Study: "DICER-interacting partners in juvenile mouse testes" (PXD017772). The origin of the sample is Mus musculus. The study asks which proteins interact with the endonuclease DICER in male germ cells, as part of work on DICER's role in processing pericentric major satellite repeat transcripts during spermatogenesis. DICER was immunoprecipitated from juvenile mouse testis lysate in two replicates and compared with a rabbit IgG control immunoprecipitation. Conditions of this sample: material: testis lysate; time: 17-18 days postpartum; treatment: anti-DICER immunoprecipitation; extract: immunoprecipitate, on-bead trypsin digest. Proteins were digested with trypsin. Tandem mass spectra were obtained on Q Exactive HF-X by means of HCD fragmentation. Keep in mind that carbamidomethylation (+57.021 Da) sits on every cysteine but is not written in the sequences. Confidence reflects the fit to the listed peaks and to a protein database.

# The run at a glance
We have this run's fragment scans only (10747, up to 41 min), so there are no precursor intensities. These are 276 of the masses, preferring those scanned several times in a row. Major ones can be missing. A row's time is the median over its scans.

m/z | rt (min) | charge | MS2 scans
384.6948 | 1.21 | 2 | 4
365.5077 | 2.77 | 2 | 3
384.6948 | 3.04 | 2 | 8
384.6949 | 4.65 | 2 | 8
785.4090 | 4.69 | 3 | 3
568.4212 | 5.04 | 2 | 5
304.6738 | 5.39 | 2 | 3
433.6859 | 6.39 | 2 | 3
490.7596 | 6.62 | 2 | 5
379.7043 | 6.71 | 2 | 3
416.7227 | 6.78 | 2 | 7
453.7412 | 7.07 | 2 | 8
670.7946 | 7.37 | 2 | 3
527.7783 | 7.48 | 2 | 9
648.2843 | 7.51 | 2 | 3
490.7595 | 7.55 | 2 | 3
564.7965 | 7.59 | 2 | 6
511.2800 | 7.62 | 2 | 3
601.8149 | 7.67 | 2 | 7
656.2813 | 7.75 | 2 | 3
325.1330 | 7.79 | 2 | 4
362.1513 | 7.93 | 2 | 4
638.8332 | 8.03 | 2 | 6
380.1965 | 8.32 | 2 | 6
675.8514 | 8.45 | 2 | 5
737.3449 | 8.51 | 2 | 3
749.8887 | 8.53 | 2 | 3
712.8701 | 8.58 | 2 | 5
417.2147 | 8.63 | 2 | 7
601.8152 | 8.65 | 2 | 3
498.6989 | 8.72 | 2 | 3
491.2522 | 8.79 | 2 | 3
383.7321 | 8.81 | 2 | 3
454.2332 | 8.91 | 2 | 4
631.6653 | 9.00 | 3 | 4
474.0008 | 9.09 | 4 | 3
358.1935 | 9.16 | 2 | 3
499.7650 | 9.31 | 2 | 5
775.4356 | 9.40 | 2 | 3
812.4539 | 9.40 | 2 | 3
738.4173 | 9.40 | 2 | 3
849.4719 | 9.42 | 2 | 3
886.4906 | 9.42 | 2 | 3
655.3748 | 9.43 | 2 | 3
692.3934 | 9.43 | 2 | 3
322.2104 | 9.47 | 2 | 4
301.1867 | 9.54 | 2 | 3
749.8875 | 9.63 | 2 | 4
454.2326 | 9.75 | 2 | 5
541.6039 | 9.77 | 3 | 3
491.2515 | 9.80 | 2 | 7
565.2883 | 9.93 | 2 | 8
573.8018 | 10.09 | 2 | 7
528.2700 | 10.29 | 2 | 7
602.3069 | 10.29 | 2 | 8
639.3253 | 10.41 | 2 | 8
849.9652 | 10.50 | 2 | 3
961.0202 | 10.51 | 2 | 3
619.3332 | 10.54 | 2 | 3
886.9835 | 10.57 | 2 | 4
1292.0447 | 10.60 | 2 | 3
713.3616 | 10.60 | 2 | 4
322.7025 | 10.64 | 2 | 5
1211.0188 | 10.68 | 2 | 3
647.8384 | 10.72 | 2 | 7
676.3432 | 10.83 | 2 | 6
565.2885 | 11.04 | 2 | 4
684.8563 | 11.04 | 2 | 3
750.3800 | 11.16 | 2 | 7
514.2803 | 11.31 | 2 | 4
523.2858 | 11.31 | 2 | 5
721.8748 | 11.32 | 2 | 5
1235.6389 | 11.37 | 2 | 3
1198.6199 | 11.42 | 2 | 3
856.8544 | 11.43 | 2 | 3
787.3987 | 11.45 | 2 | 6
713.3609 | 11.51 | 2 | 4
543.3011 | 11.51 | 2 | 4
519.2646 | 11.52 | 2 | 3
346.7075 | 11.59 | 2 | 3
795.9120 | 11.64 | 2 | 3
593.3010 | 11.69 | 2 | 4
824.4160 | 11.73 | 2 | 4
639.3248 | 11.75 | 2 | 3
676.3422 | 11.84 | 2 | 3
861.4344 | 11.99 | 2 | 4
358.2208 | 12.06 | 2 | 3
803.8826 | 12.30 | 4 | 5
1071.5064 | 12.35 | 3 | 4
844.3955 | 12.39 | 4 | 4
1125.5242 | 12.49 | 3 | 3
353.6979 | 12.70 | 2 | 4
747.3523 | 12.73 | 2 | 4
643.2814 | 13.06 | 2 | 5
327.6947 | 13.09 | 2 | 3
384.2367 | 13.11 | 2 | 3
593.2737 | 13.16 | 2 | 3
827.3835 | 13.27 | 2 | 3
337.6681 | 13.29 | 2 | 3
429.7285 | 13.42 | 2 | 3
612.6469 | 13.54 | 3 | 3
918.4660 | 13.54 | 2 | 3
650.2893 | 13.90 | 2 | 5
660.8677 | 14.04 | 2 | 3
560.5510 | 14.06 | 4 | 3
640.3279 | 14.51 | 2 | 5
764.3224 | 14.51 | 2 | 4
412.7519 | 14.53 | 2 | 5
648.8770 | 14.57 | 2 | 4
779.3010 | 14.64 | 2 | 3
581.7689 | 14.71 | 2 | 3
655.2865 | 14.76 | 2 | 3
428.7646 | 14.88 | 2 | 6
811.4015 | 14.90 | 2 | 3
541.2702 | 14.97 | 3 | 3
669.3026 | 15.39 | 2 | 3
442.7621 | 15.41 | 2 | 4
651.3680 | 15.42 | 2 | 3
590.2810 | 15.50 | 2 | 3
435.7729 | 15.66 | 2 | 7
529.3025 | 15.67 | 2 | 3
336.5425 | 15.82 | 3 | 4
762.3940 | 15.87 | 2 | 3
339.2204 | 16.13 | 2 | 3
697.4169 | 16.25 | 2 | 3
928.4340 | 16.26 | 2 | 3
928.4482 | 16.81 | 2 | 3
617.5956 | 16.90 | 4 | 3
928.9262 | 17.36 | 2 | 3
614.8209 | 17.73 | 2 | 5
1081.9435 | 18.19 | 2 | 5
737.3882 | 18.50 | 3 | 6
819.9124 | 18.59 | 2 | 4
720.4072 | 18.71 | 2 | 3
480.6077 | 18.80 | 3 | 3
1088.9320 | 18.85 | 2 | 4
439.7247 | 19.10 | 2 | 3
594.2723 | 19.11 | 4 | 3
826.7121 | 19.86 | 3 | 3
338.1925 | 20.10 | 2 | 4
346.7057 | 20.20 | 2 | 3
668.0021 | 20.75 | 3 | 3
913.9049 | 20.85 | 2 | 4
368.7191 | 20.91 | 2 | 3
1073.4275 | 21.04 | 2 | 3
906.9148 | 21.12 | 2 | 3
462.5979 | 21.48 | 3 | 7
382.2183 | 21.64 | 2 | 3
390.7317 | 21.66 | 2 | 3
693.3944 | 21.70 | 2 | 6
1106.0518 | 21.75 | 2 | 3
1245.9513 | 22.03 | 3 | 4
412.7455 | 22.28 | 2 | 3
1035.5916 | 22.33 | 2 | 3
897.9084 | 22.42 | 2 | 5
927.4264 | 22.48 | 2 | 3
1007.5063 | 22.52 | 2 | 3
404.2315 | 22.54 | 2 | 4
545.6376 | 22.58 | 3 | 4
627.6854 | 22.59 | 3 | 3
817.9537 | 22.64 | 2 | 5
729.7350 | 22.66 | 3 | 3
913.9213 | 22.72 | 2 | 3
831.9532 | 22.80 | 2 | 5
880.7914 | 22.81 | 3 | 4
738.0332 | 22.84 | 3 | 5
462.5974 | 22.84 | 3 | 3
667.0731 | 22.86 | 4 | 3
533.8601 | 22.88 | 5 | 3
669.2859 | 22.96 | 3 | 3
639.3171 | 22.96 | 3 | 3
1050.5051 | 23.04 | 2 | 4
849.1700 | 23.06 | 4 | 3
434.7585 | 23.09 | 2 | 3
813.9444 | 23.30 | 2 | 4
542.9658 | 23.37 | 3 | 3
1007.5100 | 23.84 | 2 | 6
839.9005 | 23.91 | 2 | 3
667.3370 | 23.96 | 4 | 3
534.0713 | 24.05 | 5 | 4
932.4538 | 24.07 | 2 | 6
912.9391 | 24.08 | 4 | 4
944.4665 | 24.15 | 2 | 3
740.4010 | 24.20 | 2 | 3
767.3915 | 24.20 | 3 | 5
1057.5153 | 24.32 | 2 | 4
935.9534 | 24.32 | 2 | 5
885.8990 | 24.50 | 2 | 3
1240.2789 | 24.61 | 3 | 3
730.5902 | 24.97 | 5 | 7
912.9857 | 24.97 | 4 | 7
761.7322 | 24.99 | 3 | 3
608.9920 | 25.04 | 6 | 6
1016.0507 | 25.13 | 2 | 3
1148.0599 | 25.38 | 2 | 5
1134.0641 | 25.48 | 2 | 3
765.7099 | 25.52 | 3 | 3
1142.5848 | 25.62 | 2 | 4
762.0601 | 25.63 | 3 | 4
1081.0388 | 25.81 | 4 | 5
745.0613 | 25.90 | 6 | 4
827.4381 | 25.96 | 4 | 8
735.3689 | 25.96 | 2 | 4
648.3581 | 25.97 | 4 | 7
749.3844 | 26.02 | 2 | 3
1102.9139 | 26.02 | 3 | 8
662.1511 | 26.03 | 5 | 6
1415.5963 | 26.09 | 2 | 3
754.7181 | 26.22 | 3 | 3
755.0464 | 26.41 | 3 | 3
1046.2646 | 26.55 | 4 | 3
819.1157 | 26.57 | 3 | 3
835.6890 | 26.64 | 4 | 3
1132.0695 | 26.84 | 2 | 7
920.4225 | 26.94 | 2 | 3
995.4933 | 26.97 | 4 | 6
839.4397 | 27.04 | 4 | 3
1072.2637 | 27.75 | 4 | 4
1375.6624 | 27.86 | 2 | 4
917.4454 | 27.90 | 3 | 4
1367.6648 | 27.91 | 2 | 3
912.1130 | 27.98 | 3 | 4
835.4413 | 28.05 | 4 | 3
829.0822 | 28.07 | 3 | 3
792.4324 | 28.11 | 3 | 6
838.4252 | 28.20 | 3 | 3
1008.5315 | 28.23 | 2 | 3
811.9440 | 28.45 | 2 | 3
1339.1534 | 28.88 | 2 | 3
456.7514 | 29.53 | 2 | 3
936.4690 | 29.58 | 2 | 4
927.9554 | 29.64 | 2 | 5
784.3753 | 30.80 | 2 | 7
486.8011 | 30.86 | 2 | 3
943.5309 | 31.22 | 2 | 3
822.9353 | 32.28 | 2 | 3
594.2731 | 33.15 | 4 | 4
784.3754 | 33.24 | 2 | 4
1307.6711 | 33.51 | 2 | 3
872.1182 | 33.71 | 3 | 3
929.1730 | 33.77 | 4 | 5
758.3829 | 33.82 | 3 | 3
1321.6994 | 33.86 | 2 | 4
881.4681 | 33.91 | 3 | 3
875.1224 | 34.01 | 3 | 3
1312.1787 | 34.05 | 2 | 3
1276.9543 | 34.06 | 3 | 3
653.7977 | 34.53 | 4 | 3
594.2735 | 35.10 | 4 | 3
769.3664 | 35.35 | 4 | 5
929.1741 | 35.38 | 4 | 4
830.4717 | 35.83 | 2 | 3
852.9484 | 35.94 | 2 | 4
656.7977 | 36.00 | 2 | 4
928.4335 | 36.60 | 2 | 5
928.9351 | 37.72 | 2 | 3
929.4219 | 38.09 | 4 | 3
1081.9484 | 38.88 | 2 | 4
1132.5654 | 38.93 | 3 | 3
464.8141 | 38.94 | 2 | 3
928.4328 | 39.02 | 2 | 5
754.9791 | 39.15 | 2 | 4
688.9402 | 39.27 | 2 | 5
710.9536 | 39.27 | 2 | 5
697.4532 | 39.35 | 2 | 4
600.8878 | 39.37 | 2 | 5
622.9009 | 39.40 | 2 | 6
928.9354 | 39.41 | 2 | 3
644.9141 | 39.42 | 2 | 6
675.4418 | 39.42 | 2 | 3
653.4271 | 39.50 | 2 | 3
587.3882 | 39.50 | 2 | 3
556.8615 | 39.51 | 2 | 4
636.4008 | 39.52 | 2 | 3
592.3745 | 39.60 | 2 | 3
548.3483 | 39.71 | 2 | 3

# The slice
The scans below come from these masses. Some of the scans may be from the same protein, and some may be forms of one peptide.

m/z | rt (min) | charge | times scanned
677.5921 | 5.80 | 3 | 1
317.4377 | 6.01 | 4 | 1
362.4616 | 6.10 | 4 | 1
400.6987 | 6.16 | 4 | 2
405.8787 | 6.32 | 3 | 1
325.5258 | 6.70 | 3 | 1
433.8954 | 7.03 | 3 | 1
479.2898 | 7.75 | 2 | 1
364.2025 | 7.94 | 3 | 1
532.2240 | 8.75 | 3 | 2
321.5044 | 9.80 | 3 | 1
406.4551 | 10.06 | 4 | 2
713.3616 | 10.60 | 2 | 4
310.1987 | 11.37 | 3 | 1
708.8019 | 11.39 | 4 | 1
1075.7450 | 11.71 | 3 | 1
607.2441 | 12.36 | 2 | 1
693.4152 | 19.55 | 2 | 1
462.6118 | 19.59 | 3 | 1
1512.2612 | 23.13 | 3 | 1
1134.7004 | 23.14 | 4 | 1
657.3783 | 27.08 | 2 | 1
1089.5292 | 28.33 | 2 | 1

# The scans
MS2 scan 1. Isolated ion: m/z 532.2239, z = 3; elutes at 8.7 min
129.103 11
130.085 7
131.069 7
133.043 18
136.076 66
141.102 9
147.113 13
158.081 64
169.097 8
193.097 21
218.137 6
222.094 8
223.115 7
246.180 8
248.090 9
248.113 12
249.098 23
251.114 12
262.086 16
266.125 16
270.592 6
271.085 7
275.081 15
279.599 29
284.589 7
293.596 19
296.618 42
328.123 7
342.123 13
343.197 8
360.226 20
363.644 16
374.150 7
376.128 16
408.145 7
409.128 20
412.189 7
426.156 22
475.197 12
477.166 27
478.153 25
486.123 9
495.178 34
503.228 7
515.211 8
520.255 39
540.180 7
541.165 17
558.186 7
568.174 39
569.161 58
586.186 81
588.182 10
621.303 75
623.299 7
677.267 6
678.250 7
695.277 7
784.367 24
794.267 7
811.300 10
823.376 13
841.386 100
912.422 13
Assignments: {"y7": 841.386, "b4": 586.186, "y5": 621.303, "immonium Y": 136.076, "b4-NH3": 569.161, "b4-H2O": 568.174, "y4": 520.255, "y6": 784.367, "b2-NH3": 249.098, "b3": 426.156, "b3-NH3": 409.128, "y3": 360.226, "b4++": 293.596, "immonium C(cam)": 133.043, "internal TCN": 376.128, "internal TC": 262.086, "b2": 266.125, "internal CN": 275.081, "y8": 912.422, "b5++": 342.123, "y1": 147.113, "y7-H2O": 823.376, "b2-H2O": 248.113, "internal TCNV": 475.197, "y1-H2O": 129.103, "b7": 811.300, "internal PA-CO": 141.102, "y3-NH3": 343.197, "internal PA": 169.097, "y2": 246.180, "b3-H2O": 408.145, "internal CNV": 374.150, "y7-H2O++": 412.189, "b7-NH3": 794.267, "b4-H2O++": 284.589, "y4-NH3": 503.228, "y1-NH3": 130.085}
Likeliest peptide: QHCCPAGYTCNVK [99%]

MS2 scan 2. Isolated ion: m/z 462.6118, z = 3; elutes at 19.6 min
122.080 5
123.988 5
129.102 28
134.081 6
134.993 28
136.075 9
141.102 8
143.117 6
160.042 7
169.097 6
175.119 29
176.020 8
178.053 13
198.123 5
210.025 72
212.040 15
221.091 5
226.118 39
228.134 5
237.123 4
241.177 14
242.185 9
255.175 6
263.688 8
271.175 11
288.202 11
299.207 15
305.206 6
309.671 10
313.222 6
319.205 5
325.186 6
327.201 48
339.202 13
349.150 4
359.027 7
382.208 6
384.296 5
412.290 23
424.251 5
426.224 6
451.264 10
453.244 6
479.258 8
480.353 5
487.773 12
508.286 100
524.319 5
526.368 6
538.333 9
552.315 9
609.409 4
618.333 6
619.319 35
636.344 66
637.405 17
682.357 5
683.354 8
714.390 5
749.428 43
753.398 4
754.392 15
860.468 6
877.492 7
Assignments: {"y4": 508.286, "y5": 636.344, "y6": 749.428, "internal PQ": 226.118, "y5-NH3": 619.319, "y1": 175.119, "b4": 412.290, "b6": 637.405, "internal KAV": 299.207, "internal PQL": 339.202, "y8++": 487.773, "y2": 288.202, "y2-NH3": 271.175, "y3": 451.264, "b2": 242.185, "immonium Y": 136.075, "y8-NH3++": 479.258, "y7": 877.492, "internal VPQ": 325.186, "b3": 313.222, "b5++": 255.175, "a4": 384.296, "internal GY": 221.091, "b6++": 319.205, "internal PQ-CO": 198.123, "a6": 609.409, "internal QGY": 349.150}
Likeliest peptide: IKAVPQLQGYLR [99%]

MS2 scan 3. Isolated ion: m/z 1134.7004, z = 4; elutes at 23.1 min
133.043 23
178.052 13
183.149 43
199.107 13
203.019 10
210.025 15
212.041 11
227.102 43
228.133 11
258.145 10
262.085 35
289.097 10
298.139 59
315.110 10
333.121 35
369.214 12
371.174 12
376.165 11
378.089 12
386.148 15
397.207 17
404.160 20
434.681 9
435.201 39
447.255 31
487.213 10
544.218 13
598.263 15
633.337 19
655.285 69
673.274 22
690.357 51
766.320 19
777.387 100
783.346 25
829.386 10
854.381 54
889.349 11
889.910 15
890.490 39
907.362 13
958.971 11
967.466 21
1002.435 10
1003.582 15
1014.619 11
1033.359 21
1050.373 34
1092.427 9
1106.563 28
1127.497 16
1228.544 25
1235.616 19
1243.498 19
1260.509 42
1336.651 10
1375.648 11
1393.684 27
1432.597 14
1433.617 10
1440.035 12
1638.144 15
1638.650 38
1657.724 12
Assignments: {"y5": 655.285, "b3-NH3": 298.139, "y7": 854.381, "b11": 1260.509, "y3": 435.201, "y27++ isotope": 1638.650, "b9": 1050.373, "y10": 1228.544, "y6": 783.346, "immonium C(cam)": 133.043, "y8": 967.466, "b9-NH3": 1033.359, "y6-NH3": 766.320, "b11-NH3": 1243.498, "internal PEAV": 397.207, "y9": 1127.497, "y4": 598.263, "y27++": 1638.144, "internal CPQ": 386.148, "y14": 1657.724, "internal CPI": 371.174, "y23++": 1440.035, "internal GCC": 378.089, "b2": 228.133, "y2-NH3": 258.145, "b5": 487.213, "y27+++": 1092.427}
Likeliest peptide: LNSGDWGCCPIPEAVCCSDNQHCCPQGFTCLAQGYCQK selected as M+1 [50%]; or LNSGDWGCCPIPEAVCCSDN[Deamidated]QHCCPQGFTCLAQGYCQK [20%]; or LNSGDWGCCPIPEAVCCSDNQ[Deamidated]HCCPQGFTCLAQGYCQK [5%]; or something else [25%]

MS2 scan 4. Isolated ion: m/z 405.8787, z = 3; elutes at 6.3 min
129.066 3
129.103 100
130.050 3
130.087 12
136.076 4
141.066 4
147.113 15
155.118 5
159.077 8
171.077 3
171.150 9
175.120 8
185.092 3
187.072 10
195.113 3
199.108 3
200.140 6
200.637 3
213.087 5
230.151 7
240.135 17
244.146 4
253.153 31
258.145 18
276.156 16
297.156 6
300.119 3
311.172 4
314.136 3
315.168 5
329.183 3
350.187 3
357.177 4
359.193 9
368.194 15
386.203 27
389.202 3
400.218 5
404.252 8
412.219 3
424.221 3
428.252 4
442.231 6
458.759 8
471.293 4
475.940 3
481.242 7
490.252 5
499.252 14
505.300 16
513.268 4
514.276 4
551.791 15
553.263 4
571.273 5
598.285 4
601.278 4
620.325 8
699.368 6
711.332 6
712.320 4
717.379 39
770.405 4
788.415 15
Assignments: {"y1-H2O": 129.103, "y6": 717.379, "y4++": 253.153, "internal GEKA": 386.203, "y2-H2O": 258.145, "y2": 276.156, "y4": 505.300, "y10++": 551.791, "y10+++": 368.194, "y7": 788.415, "y1": 147.113, "b5": 499.252, "y1-NH3": 130.087, "internal GE": 187.072, "y6++": 359.193, "y3": 404.252, "y8++": 458.759, "internal GE-CO": 159.077, "y5": 620.325, "internal TK": 230.151, "b5-H2O": 481.242, "y6-H2O": 699.368, "internal GEK-H2O": 297.156, "b7": 711.332, "internal KA": 200.140, "internal PDTK": 442.231, "internal GEK": 315.168, "internal PDTKE": 571.273, "internal PD": 213.087, "internal EKA-H2O": 311.172, "y9-H2O++": 514.276, "y4-H2O++": 244.146, "y7-H2O": 770.405, "internal EKA": 329.183, "y6-H2O++": 350.187, "internal PDT": 314.136, "b3": 300.119, "internal KAPD": 412.219, "b2": 171.077, "internal PD-CO": 185.092}
Likeliest peptide: [Acetyl]-AGEKAPDTKEK [99%]

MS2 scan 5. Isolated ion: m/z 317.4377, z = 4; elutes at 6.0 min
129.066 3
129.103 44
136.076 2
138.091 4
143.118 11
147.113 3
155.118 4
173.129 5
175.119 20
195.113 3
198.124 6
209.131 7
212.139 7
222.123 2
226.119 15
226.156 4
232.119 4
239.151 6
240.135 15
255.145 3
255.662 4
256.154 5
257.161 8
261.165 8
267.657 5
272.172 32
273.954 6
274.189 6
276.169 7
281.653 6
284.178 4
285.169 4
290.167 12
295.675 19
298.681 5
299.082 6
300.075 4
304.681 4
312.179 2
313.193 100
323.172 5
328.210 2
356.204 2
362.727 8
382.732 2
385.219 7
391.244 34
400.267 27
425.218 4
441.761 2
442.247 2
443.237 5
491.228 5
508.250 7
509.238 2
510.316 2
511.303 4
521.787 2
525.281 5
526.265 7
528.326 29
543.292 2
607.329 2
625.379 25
Assignments: {"y5++": 313.193, "y2": 272.172, "y4": 528.326, "y3": 400.267, "y5": 625.379, "y1": 175.119, "b2-NH3": 240.135, "internal PQ": 226.119, "y6++": 362.727, "b2": 257.161, "b5-NH3": 526.265, "b3": 385.219, "y5+++": 209.131, "b2-H2O": 239.151, "internal PQ-CO": 198.124, "b5-H2O": 525.281, "y4-NH3++": 256.154, "y4-NH3": 511.303, "internal KP": 226.156, "b4-NH3": 425.218, "y5-NH3++": 304.681, "y2-NH3": 255.145, "y4-H2O": 510.316, "y8++": 441.761, "b5": 543.292}
Likeliest peptide: KQQGTVPQKPR [99%]

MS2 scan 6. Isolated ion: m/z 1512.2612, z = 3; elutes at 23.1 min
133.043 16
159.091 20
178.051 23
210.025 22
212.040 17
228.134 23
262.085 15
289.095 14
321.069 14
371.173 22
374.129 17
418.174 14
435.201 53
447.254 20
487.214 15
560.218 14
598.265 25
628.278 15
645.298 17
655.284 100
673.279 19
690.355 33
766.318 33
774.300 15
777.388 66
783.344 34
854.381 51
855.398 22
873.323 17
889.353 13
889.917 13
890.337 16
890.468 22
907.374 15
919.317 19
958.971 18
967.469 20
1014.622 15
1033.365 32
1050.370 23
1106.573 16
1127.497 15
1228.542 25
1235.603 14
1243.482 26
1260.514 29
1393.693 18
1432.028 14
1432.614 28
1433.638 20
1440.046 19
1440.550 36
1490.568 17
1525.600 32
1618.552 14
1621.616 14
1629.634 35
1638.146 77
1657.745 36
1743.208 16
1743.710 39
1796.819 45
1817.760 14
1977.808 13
Assignments: {"y5": 655.284, "y27++": 1638.146, "y3": 435.201, "y7": 854.381, "y29++ isotope": 1743.710, "y23++ isotope": 1440.550, "y14": 1657.745, "y27-NH3++": 1629.634, "y6": 783.344, "y6-NH3": 766.318, "b11": 1260.514, "b11-NH3": 1243.482, "y10": 1228.542, "y4": 598.265, "b2": 228.134, "b9": 1050.370, "internal CPI": 371.173, "y8": 967.469, "immonium W": 159.091, "y23++": 1440.046, "b8-NH3": 873.323, "internal NSGD": 374.129, "b8": 890.337, "immonium C(cam)": 133.043, "y29++": 1743.208, "b5": 487.214, "y9": 1127.497, "internal TC": 262.085, "y15": 1817.760, "internal CC": 321.069, "internal CQ": 289.095, "y3-NH3": 418.174, "y16": 1977.808}
Likeliest peptide: LNSGDWGCCPIPEAVCCSDNQHCCPQGFTCLAQGYCQK [90%]

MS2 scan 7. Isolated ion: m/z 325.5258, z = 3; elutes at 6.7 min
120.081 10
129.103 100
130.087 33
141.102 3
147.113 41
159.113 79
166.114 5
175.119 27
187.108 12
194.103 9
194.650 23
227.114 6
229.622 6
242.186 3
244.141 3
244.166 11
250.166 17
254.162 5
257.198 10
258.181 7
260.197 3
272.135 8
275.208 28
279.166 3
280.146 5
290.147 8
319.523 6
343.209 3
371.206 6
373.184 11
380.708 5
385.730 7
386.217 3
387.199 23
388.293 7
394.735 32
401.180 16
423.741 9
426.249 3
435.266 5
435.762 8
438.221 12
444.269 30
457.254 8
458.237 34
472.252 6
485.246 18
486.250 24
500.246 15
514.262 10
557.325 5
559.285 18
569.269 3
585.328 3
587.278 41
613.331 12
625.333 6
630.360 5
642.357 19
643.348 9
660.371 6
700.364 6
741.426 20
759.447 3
Assignments: {"y1-H2O": 129.103, "a2": 159.113, "b5": 587.278, "y1": 147.113, "b4": 458.237, "y1-NH3": 130.087, "y6++": 394.735, "y7++": 444.269, "y2": 275.208, "y3++": 194.650, "a5": 559.285, "y4-H2O++": 250.166, "internal RDE": 401.180, "internal VRDE": 500.246, "b2": 187.108, "y2-H2O": 257.198, "internal RDEI": 514.262, "internal RD": 272.135, "y6-H2O++": 385.730, "y2-NH3": 258.181, "y3": 388.293, "internal VRD": 371.206, "precursor-H2O+++": 319.523, "b4++": 229.622, "b6": 700.364, "y7-H2O++": 435.266, "internal IK": 242.186, "b3": 343.209, "b5-H2O": 569.269, "internal RD-CO": 244.141}
Likeliest peptide: SVRDEIKK [99%]

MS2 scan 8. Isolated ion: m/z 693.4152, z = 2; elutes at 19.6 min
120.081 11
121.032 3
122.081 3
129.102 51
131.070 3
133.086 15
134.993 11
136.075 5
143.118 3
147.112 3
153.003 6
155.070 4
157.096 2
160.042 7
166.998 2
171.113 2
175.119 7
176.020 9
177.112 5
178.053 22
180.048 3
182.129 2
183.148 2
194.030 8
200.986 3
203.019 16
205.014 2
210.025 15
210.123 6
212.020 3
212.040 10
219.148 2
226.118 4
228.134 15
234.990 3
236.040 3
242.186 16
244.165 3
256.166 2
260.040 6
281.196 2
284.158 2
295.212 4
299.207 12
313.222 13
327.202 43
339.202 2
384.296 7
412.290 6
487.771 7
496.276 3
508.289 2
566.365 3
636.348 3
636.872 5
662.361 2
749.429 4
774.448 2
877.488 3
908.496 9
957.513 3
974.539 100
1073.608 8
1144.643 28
Same neutral mass as scan 2, at another charge and at about the same time. Recurring here: scan 2's b3, b4, y1, y4, y5, y6, y7 and y8++.
Assignments: {"y8": 974.539, "y10": 1144.643, "b2": 242.186, "b3": 313.222, "internal KAV": 299.207, "y9": 1073.608, "a4": 384.296, "y1": 175.119, "y8++": 487.771, "b4": 412.290, "immonium Y": 136.075, "y11++": 636.872, "y6": 749.429, "b3-H2O": 295.212, "y8-NH3": 957.513, "y5": 636.348, "y7": 877.488, "internal PQL": 339.202, "y4": 508.289}
Likeliest peptide: IKAVPQLQGYLR [99%]

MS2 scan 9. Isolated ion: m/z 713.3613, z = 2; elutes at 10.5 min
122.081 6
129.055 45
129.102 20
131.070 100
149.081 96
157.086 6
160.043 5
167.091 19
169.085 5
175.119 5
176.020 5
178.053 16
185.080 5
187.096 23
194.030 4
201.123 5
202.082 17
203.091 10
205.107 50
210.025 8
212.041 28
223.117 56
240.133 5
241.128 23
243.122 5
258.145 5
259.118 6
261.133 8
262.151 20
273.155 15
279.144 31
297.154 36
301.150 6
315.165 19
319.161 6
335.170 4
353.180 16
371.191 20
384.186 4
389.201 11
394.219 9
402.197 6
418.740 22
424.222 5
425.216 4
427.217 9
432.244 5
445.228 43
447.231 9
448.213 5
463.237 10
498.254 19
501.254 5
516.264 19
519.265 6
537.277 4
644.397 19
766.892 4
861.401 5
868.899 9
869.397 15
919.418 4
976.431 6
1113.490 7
Assignments: -
Likeliest peptide: no reliable match

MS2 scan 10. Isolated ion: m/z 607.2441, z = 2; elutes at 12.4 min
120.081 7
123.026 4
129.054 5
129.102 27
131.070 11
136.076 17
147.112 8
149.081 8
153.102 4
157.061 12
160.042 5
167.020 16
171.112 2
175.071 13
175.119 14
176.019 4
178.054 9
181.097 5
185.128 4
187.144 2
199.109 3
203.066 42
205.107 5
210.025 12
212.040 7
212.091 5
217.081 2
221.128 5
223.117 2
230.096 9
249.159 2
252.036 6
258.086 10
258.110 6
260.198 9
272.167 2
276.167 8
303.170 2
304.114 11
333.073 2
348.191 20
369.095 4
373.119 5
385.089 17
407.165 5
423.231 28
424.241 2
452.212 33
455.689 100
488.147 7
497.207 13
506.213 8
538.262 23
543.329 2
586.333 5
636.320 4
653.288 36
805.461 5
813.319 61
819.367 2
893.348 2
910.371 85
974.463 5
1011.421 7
Assignments: {"y7++": 455.689, "y7": 910.371, "y6": 813.319, "b2": 203.066, "y5": 653.288, "y3": 423.231, "y4": 538.262, "y1": 175.119, "a2": 175.071, "y8-H2O++": 497.207, "b3": 304.114, "y2": 276.167, "y8++": 506.213, "immonium F": 120.081, "y8": 1011.421, "internal PCDD": 488.147, "internal PCD": 373.119, "y6++": 407.165, "internal TP-H2O": 181.097, "internal TP": 199.109, "internal DT": 217.081, "internal TP-CO": 171.112, "y7-NH3": 893.348}
Likeliest peptide: SDTPCDDFTR [99%]

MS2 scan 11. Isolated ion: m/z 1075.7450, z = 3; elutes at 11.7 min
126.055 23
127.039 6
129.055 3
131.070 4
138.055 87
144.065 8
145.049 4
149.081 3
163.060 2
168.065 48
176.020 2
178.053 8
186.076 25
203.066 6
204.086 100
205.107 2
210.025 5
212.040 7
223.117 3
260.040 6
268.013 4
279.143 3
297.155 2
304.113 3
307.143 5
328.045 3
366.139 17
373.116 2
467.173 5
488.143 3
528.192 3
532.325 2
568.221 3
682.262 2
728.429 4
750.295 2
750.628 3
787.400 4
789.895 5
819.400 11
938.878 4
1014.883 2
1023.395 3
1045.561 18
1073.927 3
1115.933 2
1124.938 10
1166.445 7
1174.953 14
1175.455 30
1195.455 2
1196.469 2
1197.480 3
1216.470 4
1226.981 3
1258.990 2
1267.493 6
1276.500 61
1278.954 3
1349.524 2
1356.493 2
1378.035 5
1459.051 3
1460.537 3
Assignments: {"oxonium HexNAc": 204.086, "oxonium HexNAc fragment": 138.055, "Y1++": 1276.500, "oxonium HexNAc-2H2O": 168.065, "Y0++ isotope": 1175.455, "oxonium HexNAc-H2O": 186.076, "oxonium HexHexNAc": 366.139, "Y0++": 1174.953, "oxonium HexNAc fragment": 144.065, "b2": 203.066, "Y2++": 1378.035, "y3": 467.173, "y2": 307.143, "internal PCDD": 488.143, "oxonium Hex2HexNAc": 528.192, "b3": 304.113, "y4": 568.221, "Y3++": 1459.051, "y17++": 1073.927, "y16++": 1023.395, "internal PCD": 373.116, "y16-NH3++": 1014.883, "Y1+Fuc++": 1349.524, "y5": 682.262, "b10": 1195.455}
Likeliest peptide: SDTPCDDFTRCPTNNTCCK, carrying an N-glycan of composition HexNAc2Hex2Fuc1 (+876.322 Da) at an undetermined site [90%]

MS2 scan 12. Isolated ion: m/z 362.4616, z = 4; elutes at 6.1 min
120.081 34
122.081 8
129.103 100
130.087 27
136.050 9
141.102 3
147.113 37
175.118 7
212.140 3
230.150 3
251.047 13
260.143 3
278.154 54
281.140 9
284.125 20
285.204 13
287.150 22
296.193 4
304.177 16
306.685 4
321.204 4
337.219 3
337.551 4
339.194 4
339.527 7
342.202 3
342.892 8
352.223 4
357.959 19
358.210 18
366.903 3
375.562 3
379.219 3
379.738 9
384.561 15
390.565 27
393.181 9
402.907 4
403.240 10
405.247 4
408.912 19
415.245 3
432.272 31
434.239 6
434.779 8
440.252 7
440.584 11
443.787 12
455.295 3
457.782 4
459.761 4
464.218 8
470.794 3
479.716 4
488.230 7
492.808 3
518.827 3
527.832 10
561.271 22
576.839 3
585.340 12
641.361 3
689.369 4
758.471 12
Assignments: {"y1-H2O": 129.103, "y2": 278.154, "y1": 147.113, "immonium F": 120.081, "b3": 432.272, "y1-NH3": 130.087, "b10+++": 390.565, "b2-NH3": 287.150, "y5": 561.271, "internal PAD": 284.125, "precursor-H2O++++": 357.959, "precursor-NH3++++": 358.210, "b2": 304.177, "internal RK": 285.204, "b7++": 443.787, "b10++": 585.340, "b6": 758.471, "b9++": 527.832, "y3": 393.181, "b6++": 379.738, "y5++": 281.140, "b7-H2O++": 434.779, "y4": 464.218, "b9+++": 352.223, "y8++": 459.761, "y9+++": 339.194, "b5-H2O++": 306.685, "y6": 689.369, "b7+++": 296.193, "internal TK-H2O": 212.140, "y2-H2O": 260.143, "internal KPTK": 455.295, "internal TK": 230.150, "b3-NH3": 415.245, "b9-H2O++": 518.827}
Likeliest peptide: FRKPTKKPADMK [99%]

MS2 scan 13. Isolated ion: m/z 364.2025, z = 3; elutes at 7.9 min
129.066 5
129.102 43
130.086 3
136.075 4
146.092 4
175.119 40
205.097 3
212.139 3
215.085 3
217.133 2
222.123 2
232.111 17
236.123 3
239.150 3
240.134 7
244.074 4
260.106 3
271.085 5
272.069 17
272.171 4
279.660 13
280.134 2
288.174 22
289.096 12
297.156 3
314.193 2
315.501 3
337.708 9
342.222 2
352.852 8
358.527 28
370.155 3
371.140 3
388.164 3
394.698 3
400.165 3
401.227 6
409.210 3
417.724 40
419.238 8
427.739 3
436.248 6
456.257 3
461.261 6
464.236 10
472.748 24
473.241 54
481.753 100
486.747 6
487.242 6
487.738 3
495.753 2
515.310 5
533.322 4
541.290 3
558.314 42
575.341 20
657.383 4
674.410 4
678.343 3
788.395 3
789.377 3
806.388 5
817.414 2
Assignments: {"y7++": 481.753, "y7-NH3++": 473.241, "y4-NH3": 558.314, "y1": 175.119, "y6++": 417.724, "precursor-NH3+++": 358.527, "y4++": 288.174, "y4": 575.341, "internal CV-CO": 232.111, "y4-NH3++": 279.660, "internal QC": 289.096, "y5++": 337.708, "b2-NH3": 240.134, "y3-NH3": 461.261, "internal PFR": 401.227, "y5-NH3": 657.383, "y5": 674.410, "b3-NH3": 400.165, "b2-H2O": 239.150, "internal QCV": 388.164, "y6-NH3++": 409.210, "internal CV": 260.106, "y2-NH3": 314.193, "y6-NH3": 817.414}
Likeliest peptide: KQCVPFRR [99%]

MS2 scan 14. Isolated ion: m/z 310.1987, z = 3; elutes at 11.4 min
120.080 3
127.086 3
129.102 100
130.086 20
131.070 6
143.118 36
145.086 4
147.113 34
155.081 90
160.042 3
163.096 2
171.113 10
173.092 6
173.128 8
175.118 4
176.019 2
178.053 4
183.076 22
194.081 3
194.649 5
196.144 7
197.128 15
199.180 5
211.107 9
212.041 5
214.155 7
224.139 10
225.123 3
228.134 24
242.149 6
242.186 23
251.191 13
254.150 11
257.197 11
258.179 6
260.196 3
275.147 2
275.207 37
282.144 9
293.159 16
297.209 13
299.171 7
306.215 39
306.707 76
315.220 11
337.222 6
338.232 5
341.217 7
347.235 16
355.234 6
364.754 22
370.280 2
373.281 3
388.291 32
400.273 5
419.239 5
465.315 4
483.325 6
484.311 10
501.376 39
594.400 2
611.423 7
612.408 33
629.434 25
Assignments: {"y1-H2O": 129.102, "y5-NH3++": 306.707, "y4": 501.376, "y2": 275.207, "internal AV-CO": 143.118, "y1": 147.113, "y5-NH3": 612.408, "y3": 388.291, "y5": 629.434, "internal VQ": 228.134, "internal LK": 242.186, "y6++": 364.754, "b2-H2O": 183.076, "y1-NH3": 130.086, "y4++": 251.191, "y5++": 315.220, "y2-H2O": 257.197, "internal AV": 171.113, "b3-H2O": 282.144, "internal QL-CO": 214.155, "internal VQL": 341.217, "internal AVQ": 299.171, "internal QLL": 355.234, "internal QLLK": 483.325, "a2": 173.092, "internal QL": 242.149, "y2-NH3": 258.179, "y3++": 194.649, "y7++": 400.273, "y3-H2O": 370.280}
Likeliest peptide: EAVQLLKK [99%]

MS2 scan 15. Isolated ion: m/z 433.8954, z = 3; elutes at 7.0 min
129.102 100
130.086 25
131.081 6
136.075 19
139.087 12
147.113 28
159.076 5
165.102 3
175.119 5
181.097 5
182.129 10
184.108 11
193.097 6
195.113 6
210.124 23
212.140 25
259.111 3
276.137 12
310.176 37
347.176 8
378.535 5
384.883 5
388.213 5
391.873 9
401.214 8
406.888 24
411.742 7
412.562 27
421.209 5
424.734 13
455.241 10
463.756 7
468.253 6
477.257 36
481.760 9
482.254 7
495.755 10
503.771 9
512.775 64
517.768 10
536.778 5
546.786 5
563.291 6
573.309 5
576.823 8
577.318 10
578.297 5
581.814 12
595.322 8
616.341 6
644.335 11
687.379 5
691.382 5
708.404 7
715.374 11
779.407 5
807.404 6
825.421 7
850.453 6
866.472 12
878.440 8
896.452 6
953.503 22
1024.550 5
Assignments: {"y1-H2O": 129.102, "y9++": 512.775, "y2": 310.176, "y8++": 477.257, "y1": 147.113, "precursor-CH4SO+++": 412.562, "y1-NH3": 130.086, "b2-CH4SO": 212.140, "y8": 953.503, "immonium Y": 136.075, "y7-H2O++": 424.734, "y7": 866.472, "b2": 276.137, "b9++": 495.755, "y9-H2O++": 503.771, "y10++": 576.823, "y4": 595.322, "b3": 347.176, "y5": 708.404, "internal AS-CO": 131.081, "y8-H2O++": 468.253, "internal AS": 159.076, "y5-NH3": 691.382, "y4-NH3": 578.297, "y10+++": 384.883, "y9": 1024.550, "y3-H2O": 421.209, "b2-NH3": 259.111}
Likeliest peptide: M[Oxidation]KASGTLREYK [99%]

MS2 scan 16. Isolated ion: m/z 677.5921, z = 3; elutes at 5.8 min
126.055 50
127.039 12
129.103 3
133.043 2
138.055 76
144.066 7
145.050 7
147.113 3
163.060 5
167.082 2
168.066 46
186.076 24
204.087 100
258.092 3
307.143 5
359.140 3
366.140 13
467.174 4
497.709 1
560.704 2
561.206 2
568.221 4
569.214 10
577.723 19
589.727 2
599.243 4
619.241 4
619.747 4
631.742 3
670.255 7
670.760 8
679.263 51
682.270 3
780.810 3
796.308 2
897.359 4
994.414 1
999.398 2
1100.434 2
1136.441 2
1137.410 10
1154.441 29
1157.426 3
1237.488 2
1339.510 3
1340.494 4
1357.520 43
Assignments: {"oxonium HexNAc": 204.087, "oxonium HexNAc fragment": 138.055, "Y1++": 679.263, "oxonium HexNAc-2H2O": 168.066, "Y1": 1357.520, "Y0": 1154.441, "oxonium HexNAc-H2O": 186.076, "Y0++": 577.723, "oxonium HexHexNAc": 366.140, "b5-H2O": 569.214, "oxonium HexNAc fragment": 144.066, "b6-H2O": 670.255, "y2": 307.143, "y7": 897.359, "y4": 568.221, "y3": 467.174, "y1-H2O": 129.103, "Y2++": 780.810, "b2": 258.092, "y1": 147.113, "b3": 359.140, "y5": 682.270, "y6": 796.308, "a1": 133.043, "y8++": 497.709, "y8": 994.414}
Likeliest peptide: CPTNNTCCK with an N-glycan of about 876 Da, composition not settled [90%]

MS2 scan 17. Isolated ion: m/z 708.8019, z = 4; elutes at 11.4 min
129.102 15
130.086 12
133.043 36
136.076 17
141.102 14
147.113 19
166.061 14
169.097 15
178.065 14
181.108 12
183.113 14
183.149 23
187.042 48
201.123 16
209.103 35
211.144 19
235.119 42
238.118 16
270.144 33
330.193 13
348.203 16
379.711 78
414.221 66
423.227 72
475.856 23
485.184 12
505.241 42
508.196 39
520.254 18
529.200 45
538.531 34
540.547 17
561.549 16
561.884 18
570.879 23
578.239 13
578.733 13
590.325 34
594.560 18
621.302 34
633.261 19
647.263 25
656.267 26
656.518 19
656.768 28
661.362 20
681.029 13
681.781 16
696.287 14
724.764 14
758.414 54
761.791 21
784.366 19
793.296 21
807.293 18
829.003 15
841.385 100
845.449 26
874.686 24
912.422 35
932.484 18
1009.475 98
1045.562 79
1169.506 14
Against scan 1, this peptide measures about 1237.53 Da heavier. The peaks in common include that scan's y1, y4, y5, y6, y7 and y8.
Assignments: {"y7": 841.385, "y9": 1009.475, "y9++": 505.241, "immonium C(cam)": 133.043, "y8": 912.422, "y5": 621.302, "y11-H2O++ isotope": 656.768, "y11-H2O++": 656.267, "y21+++": 874.686, "a2": 183.149, "y1": 147.113, "y6": 784.366, "b2": 211.144, "y4": 520.254, "immonium Y": 136.076, "b3": 348.203, "y20+++": 829.003, "y1-H2O": 129.102, "y10": 1169.506, "b3-H2O": 330.193, "y1-NH3": 130.086}
Likeliest peptide: LPHAVCCEDRQHCCPAGYTCNVK [90%]

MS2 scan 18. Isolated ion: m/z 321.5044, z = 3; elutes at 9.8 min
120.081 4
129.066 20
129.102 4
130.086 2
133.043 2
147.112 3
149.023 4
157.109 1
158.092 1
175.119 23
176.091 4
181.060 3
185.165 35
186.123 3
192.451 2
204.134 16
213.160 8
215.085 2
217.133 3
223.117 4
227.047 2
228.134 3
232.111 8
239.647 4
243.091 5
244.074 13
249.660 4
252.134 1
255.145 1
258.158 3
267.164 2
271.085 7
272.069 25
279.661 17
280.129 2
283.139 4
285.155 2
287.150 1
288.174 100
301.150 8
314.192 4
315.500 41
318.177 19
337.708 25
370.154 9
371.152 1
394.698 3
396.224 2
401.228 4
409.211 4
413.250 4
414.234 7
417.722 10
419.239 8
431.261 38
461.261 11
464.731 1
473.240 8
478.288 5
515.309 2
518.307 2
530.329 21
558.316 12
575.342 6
Compared with scan 13, this peptide measures about 128.09 Da lighter. Recurring here: that scan's y1, y4, y4++, y5++ and y6++.
Assignments: {"y4++": 288.174, "precursor-H2O+++": 315.500, "y5++": 337.708, "b2-NH3": 272.069, "y1": 175.119, "y4-NH3++": 279.661, "y4-NH3": 558.316, "y3-NH3": 461.261, "y6++": 417.722, "b3-H2O": 370.154, "b2-H2O": 271.085, "y4": 575.342, "y3": 478.288, "immonium F": 120.081, "y6-NH3++": 409.211, "internal PFR": 401.228, "y3++": 239.647, "y2-NH3": 314.192, "b6++": 394.698, "y4+++": 192.451, "immonium C(cam)": 133.043, "y1-H2O": 157.109, "y1-NH3": 158.092}
Likeliest peptide: QCVPFRR [99%]

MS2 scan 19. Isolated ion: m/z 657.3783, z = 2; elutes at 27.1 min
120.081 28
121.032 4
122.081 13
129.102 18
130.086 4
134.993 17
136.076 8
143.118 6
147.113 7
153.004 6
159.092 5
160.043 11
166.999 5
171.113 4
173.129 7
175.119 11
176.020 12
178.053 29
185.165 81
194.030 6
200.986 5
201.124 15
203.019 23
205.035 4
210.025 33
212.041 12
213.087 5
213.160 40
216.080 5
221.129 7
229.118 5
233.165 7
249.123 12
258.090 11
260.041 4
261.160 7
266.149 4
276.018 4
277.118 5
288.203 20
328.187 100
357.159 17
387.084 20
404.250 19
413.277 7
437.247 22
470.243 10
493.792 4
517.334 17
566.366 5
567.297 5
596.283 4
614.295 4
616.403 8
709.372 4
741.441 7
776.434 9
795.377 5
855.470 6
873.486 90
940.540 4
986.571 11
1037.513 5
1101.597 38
Assignments: {"b3": 328.187, "y8": 873.486, "a2": 185.165, "b2": 213.160, "y10": 1101.597, "y8++": 437.247, "y4": 404.250, "y1-H2O": 129.102, "internal PCV": 357.159, "y5": 517.334, "internal SL": 201.124, "internal PC": 258.090, "y9": 986.571, "internal LPCV": 470.243, "y7": 776.434, "y6": 616.403, "y1": 147.113, "internal SL-CO": 173.129, "y8-H2O": 855.470, "internal IG-CO": 143.118, "internal DL": 229.118, "internal IG": 171.113, "internal PCVIGS": 614.295, "y1-NH3": 130.086, "y9++": 493.792}
Likeliest peptide: LVDLPCVIGSLK [99%]

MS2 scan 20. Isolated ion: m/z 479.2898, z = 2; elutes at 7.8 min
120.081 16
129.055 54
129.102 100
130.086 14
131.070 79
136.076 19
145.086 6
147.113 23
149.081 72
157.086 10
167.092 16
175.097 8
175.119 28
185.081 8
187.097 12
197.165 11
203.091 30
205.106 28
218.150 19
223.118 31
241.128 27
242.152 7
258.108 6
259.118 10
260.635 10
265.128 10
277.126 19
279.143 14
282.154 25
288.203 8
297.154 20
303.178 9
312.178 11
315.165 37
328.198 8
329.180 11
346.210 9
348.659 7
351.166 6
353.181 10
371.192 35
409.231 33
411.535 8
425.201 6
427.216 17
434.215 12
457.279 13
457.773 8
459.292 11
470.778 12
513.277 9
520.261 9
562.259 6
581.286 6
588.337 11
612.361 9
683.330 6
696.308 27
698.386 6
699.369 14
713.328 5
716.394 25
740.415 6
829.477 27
Assignments: {"y1-H2O": 129.102, "y7": 829.477, "y6": 716.394, "y1": 147.113, "y2": 218.150, "y6-NH3": 699.369, "y1-NH3": 130.086, "precursor-NH3++": 470.778, "y5": 588.337, "y3-NH3": 329.180, "y4": 459.292, "y3": 346.210, "y3-H2O": 328.198, "y6-H2O": 698.386}
Likeliest peptide: KLQEIQAK [99%]

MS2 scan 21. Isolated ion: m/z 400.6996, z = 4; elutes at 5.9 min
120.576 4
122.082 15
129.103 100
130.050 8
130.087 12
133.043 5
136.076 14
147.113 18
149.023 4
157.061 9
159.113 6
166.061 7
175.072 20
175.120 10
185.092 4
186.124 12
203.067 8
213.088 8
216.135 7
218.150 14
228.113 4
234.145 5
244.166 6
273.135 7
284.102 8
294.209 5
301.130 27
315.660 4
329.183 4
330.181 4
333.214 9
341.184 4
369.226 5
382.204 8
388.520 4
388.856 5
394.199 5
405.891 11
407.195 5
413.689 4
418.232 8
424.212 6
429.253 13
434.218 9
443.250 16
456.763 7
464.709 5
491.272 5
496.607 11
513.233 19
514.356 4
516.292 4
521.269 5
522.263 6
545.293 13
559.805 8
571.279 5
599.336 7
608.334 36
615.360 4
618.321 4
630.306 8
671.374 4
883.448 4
Assignments: {"y1-H2O": 129.103, "b2": 301.130, "y1": 147.113, "immonium Y": 136.076, "y2": 218.150, "y1-NH3": 130.087, "y6": 630.306, "y4": 418.232, "a2": 273.135, "y3-H2O": 329.183, "b7": 883.448, "y6++": 315.660}
Likeliest peptide: YHPDKNKSPDAEAK [90%]

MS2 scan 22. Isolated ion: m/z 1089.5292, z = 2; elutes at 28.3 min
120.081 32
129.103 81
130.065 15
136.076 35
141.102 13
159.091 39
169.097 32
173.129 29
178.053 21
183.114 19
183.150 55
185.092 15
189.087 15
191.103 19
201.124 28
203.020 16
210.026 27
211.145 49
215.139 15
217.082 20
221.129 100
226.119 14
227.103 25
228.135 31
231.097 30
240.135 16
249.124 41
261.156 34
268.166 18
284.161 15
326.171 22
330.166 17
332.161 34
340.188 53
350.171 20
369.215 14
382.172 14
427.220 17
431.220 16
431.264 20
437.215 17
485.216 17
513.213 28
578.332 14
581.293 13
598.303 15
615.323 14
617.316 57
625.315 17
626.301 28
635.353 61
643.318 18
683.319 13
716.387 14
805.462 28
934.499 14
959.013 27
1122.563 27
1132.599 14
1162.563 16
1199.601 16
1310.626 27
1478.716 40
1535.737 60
Assignments: {"y1-H2O": 129.103, "y6": 635.353, "y16": 1535.737, "y15": 1478.716, "y2": 261.156, "immonium F": 120.081, "b3": 228.135, "y8": 805.462, "b6-NH3": 513.213, "b7-NH3": 626.301, "y11": 1122.563, "y13": 1310.626, "y4": 431.264, "internal LGP": 268.166, "b7-H2O": 625.315, "internal GPA": 226.119, "y9": 934.499, "y5": 578.332, "b8-NH3": 683.319}
Likeliest peptide: GIGMGNLGPAGMGMEGIGFGINK [99%]

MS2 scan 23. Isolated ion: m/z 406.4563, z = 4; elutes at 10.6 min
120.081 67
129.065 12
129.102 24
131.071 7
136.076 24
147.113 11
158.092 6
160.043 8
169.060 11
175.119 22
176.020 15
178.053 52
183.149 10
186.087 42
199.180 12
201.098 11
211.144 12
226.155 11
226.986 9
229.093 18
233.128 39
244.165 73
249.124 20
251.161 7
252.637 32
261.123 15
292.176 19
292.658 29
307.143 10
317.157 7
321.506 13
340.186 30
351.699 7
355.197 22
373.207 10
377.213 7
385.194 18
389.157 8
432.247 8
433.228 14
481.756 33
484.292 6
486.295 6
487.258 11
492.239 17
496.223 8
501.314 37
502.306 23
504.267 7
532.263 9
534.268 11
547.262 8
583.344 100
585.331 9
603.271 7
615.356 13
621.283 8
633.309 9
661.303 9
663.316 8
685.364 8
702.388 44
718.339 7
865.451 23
Assignments: {"immonium F": 120.081, "y6": 702.388, "y4": 501.314, "y8++": 481.756, "immonium Y": 136.076, "y7": 865.451, "y1": 175.119, "b3": 229.093, "b4": 385.194, "y7++": 433.228, "y5": 615.356, "y8+++": 321.506, "a3": 201.098, "a6": 633.309, "b6": 661.303, "b5": 532.263, "y6-NH3": 685.364, "internal NRFE": 547.262, "y4++": 251.161, "y6++": 351.699, "a5": 504.267, "y1-NH3": 158.092, "y4-NH3": 484.292}
Likeliest peptide: GGNRFEPYSNPTKR [99%]

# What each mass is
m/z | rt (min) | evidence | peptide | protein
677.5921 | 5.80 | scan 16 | CPTNNTCCK, glycosylated (about 876 Da of glycan, composition uncertain) | Grn
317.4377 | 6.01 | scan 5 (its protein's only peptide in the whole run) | KQQGTVPQKPR | Poldip3 (rests on one peptide)
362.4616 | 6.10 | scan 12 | FRKPTKKPADMK | Taf7l2
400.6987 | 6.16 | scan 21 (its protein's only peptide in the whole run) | YHPDKNKSPDAEAK | Dnajb9 (rests on one peptide)
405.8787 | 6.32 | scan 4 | [Acetyl]-AGEKAPDTKEK | Rpl6
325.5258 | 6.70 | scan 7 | SVRDEIKK | Edc4
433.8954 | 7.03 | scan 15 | M[Oxidation]KASGTLREYK | Rpl18a
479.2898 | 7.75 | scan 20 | KLQEIQAK | Taf7l2
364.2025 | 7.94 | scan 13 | KQCVPFRR | Rpl17
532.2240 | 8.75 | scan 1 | QHCCPAGYTCNVK | Grn
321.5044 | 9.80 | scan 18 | QCVPFRR | Rpl17
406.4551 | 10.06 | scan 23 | GGNRFEPYSNPTKR | Hnrnpm
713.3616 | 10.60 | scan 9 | no label | -
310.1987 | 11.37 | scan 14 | EAVQLLKK | Rpl4
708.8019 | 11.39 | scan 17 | LPHAVCCEDRQHCCPAGYTCNVK | Grn
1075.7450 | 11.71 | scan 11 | SDTPCDDFTRCPTNNTCCK + an N-glycan of composition HexNAc2Hex2Fuc1 (+876.322 Da) (site open) | Grn
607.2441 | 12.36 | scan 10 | SDTPCDDFTR | Grn
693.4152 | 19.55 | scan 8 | IKAVPQLQGYLR | Rpl6
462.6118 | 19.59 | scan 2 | IKAVPQLQGYLR | Rpl6
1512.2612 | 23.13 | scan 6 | LNSGDWGCCPIPEAVCCSDNQHCCPQGFTCLAQGYCQK | Grn
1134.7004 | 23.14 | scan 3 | LNSGDWGCCPIPEAVCCSDNQHCCPQGFTCLAQGYCQK selected as M+1 (uncertain) | Grn, if the peptide is right
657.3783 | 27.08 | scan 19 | LVDLPCVIGSLK | Taf7l2
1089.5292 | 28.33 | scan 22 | GIGMGNLGPAGMGMEGIGFGINK | Hnrnpm

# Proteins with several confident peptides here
- Scans 1, 6, 10, 11, 16 and 17: 6 peptides of Progranulin (Grn, P28798). These scans cover residues 360-416 and 467-489 of its 589 residues. Scan 3 may belong here too.
- Scans 2, 4 and 8: 2 peptides of Large ribosomal subunit protein eL6 (Rpl6, P47911). These scans cover residues 2-12 and 269-280 of its 296 residues.
- Scans 12, 19 and 20: 3 peptides of Taf7l2 (Taf7l2, Q3V063). These scans cover residues 67-78, 148-159 and 320-327 of its 378 residues.
- Scans 13 and 18: 2 peptides of Large ribosomal subunit protein uL22 (Rpl17, Q9CPR4). These scans cover residues 55-62 of its 184 residues.
- Scans 22 and 23: 2 peptides of Heterogeneous nuclear ribonucleoprotein M (Hnrnpm, Q9D0E1). These scans cover residues 56-69 and 322-344 of its 729 residues.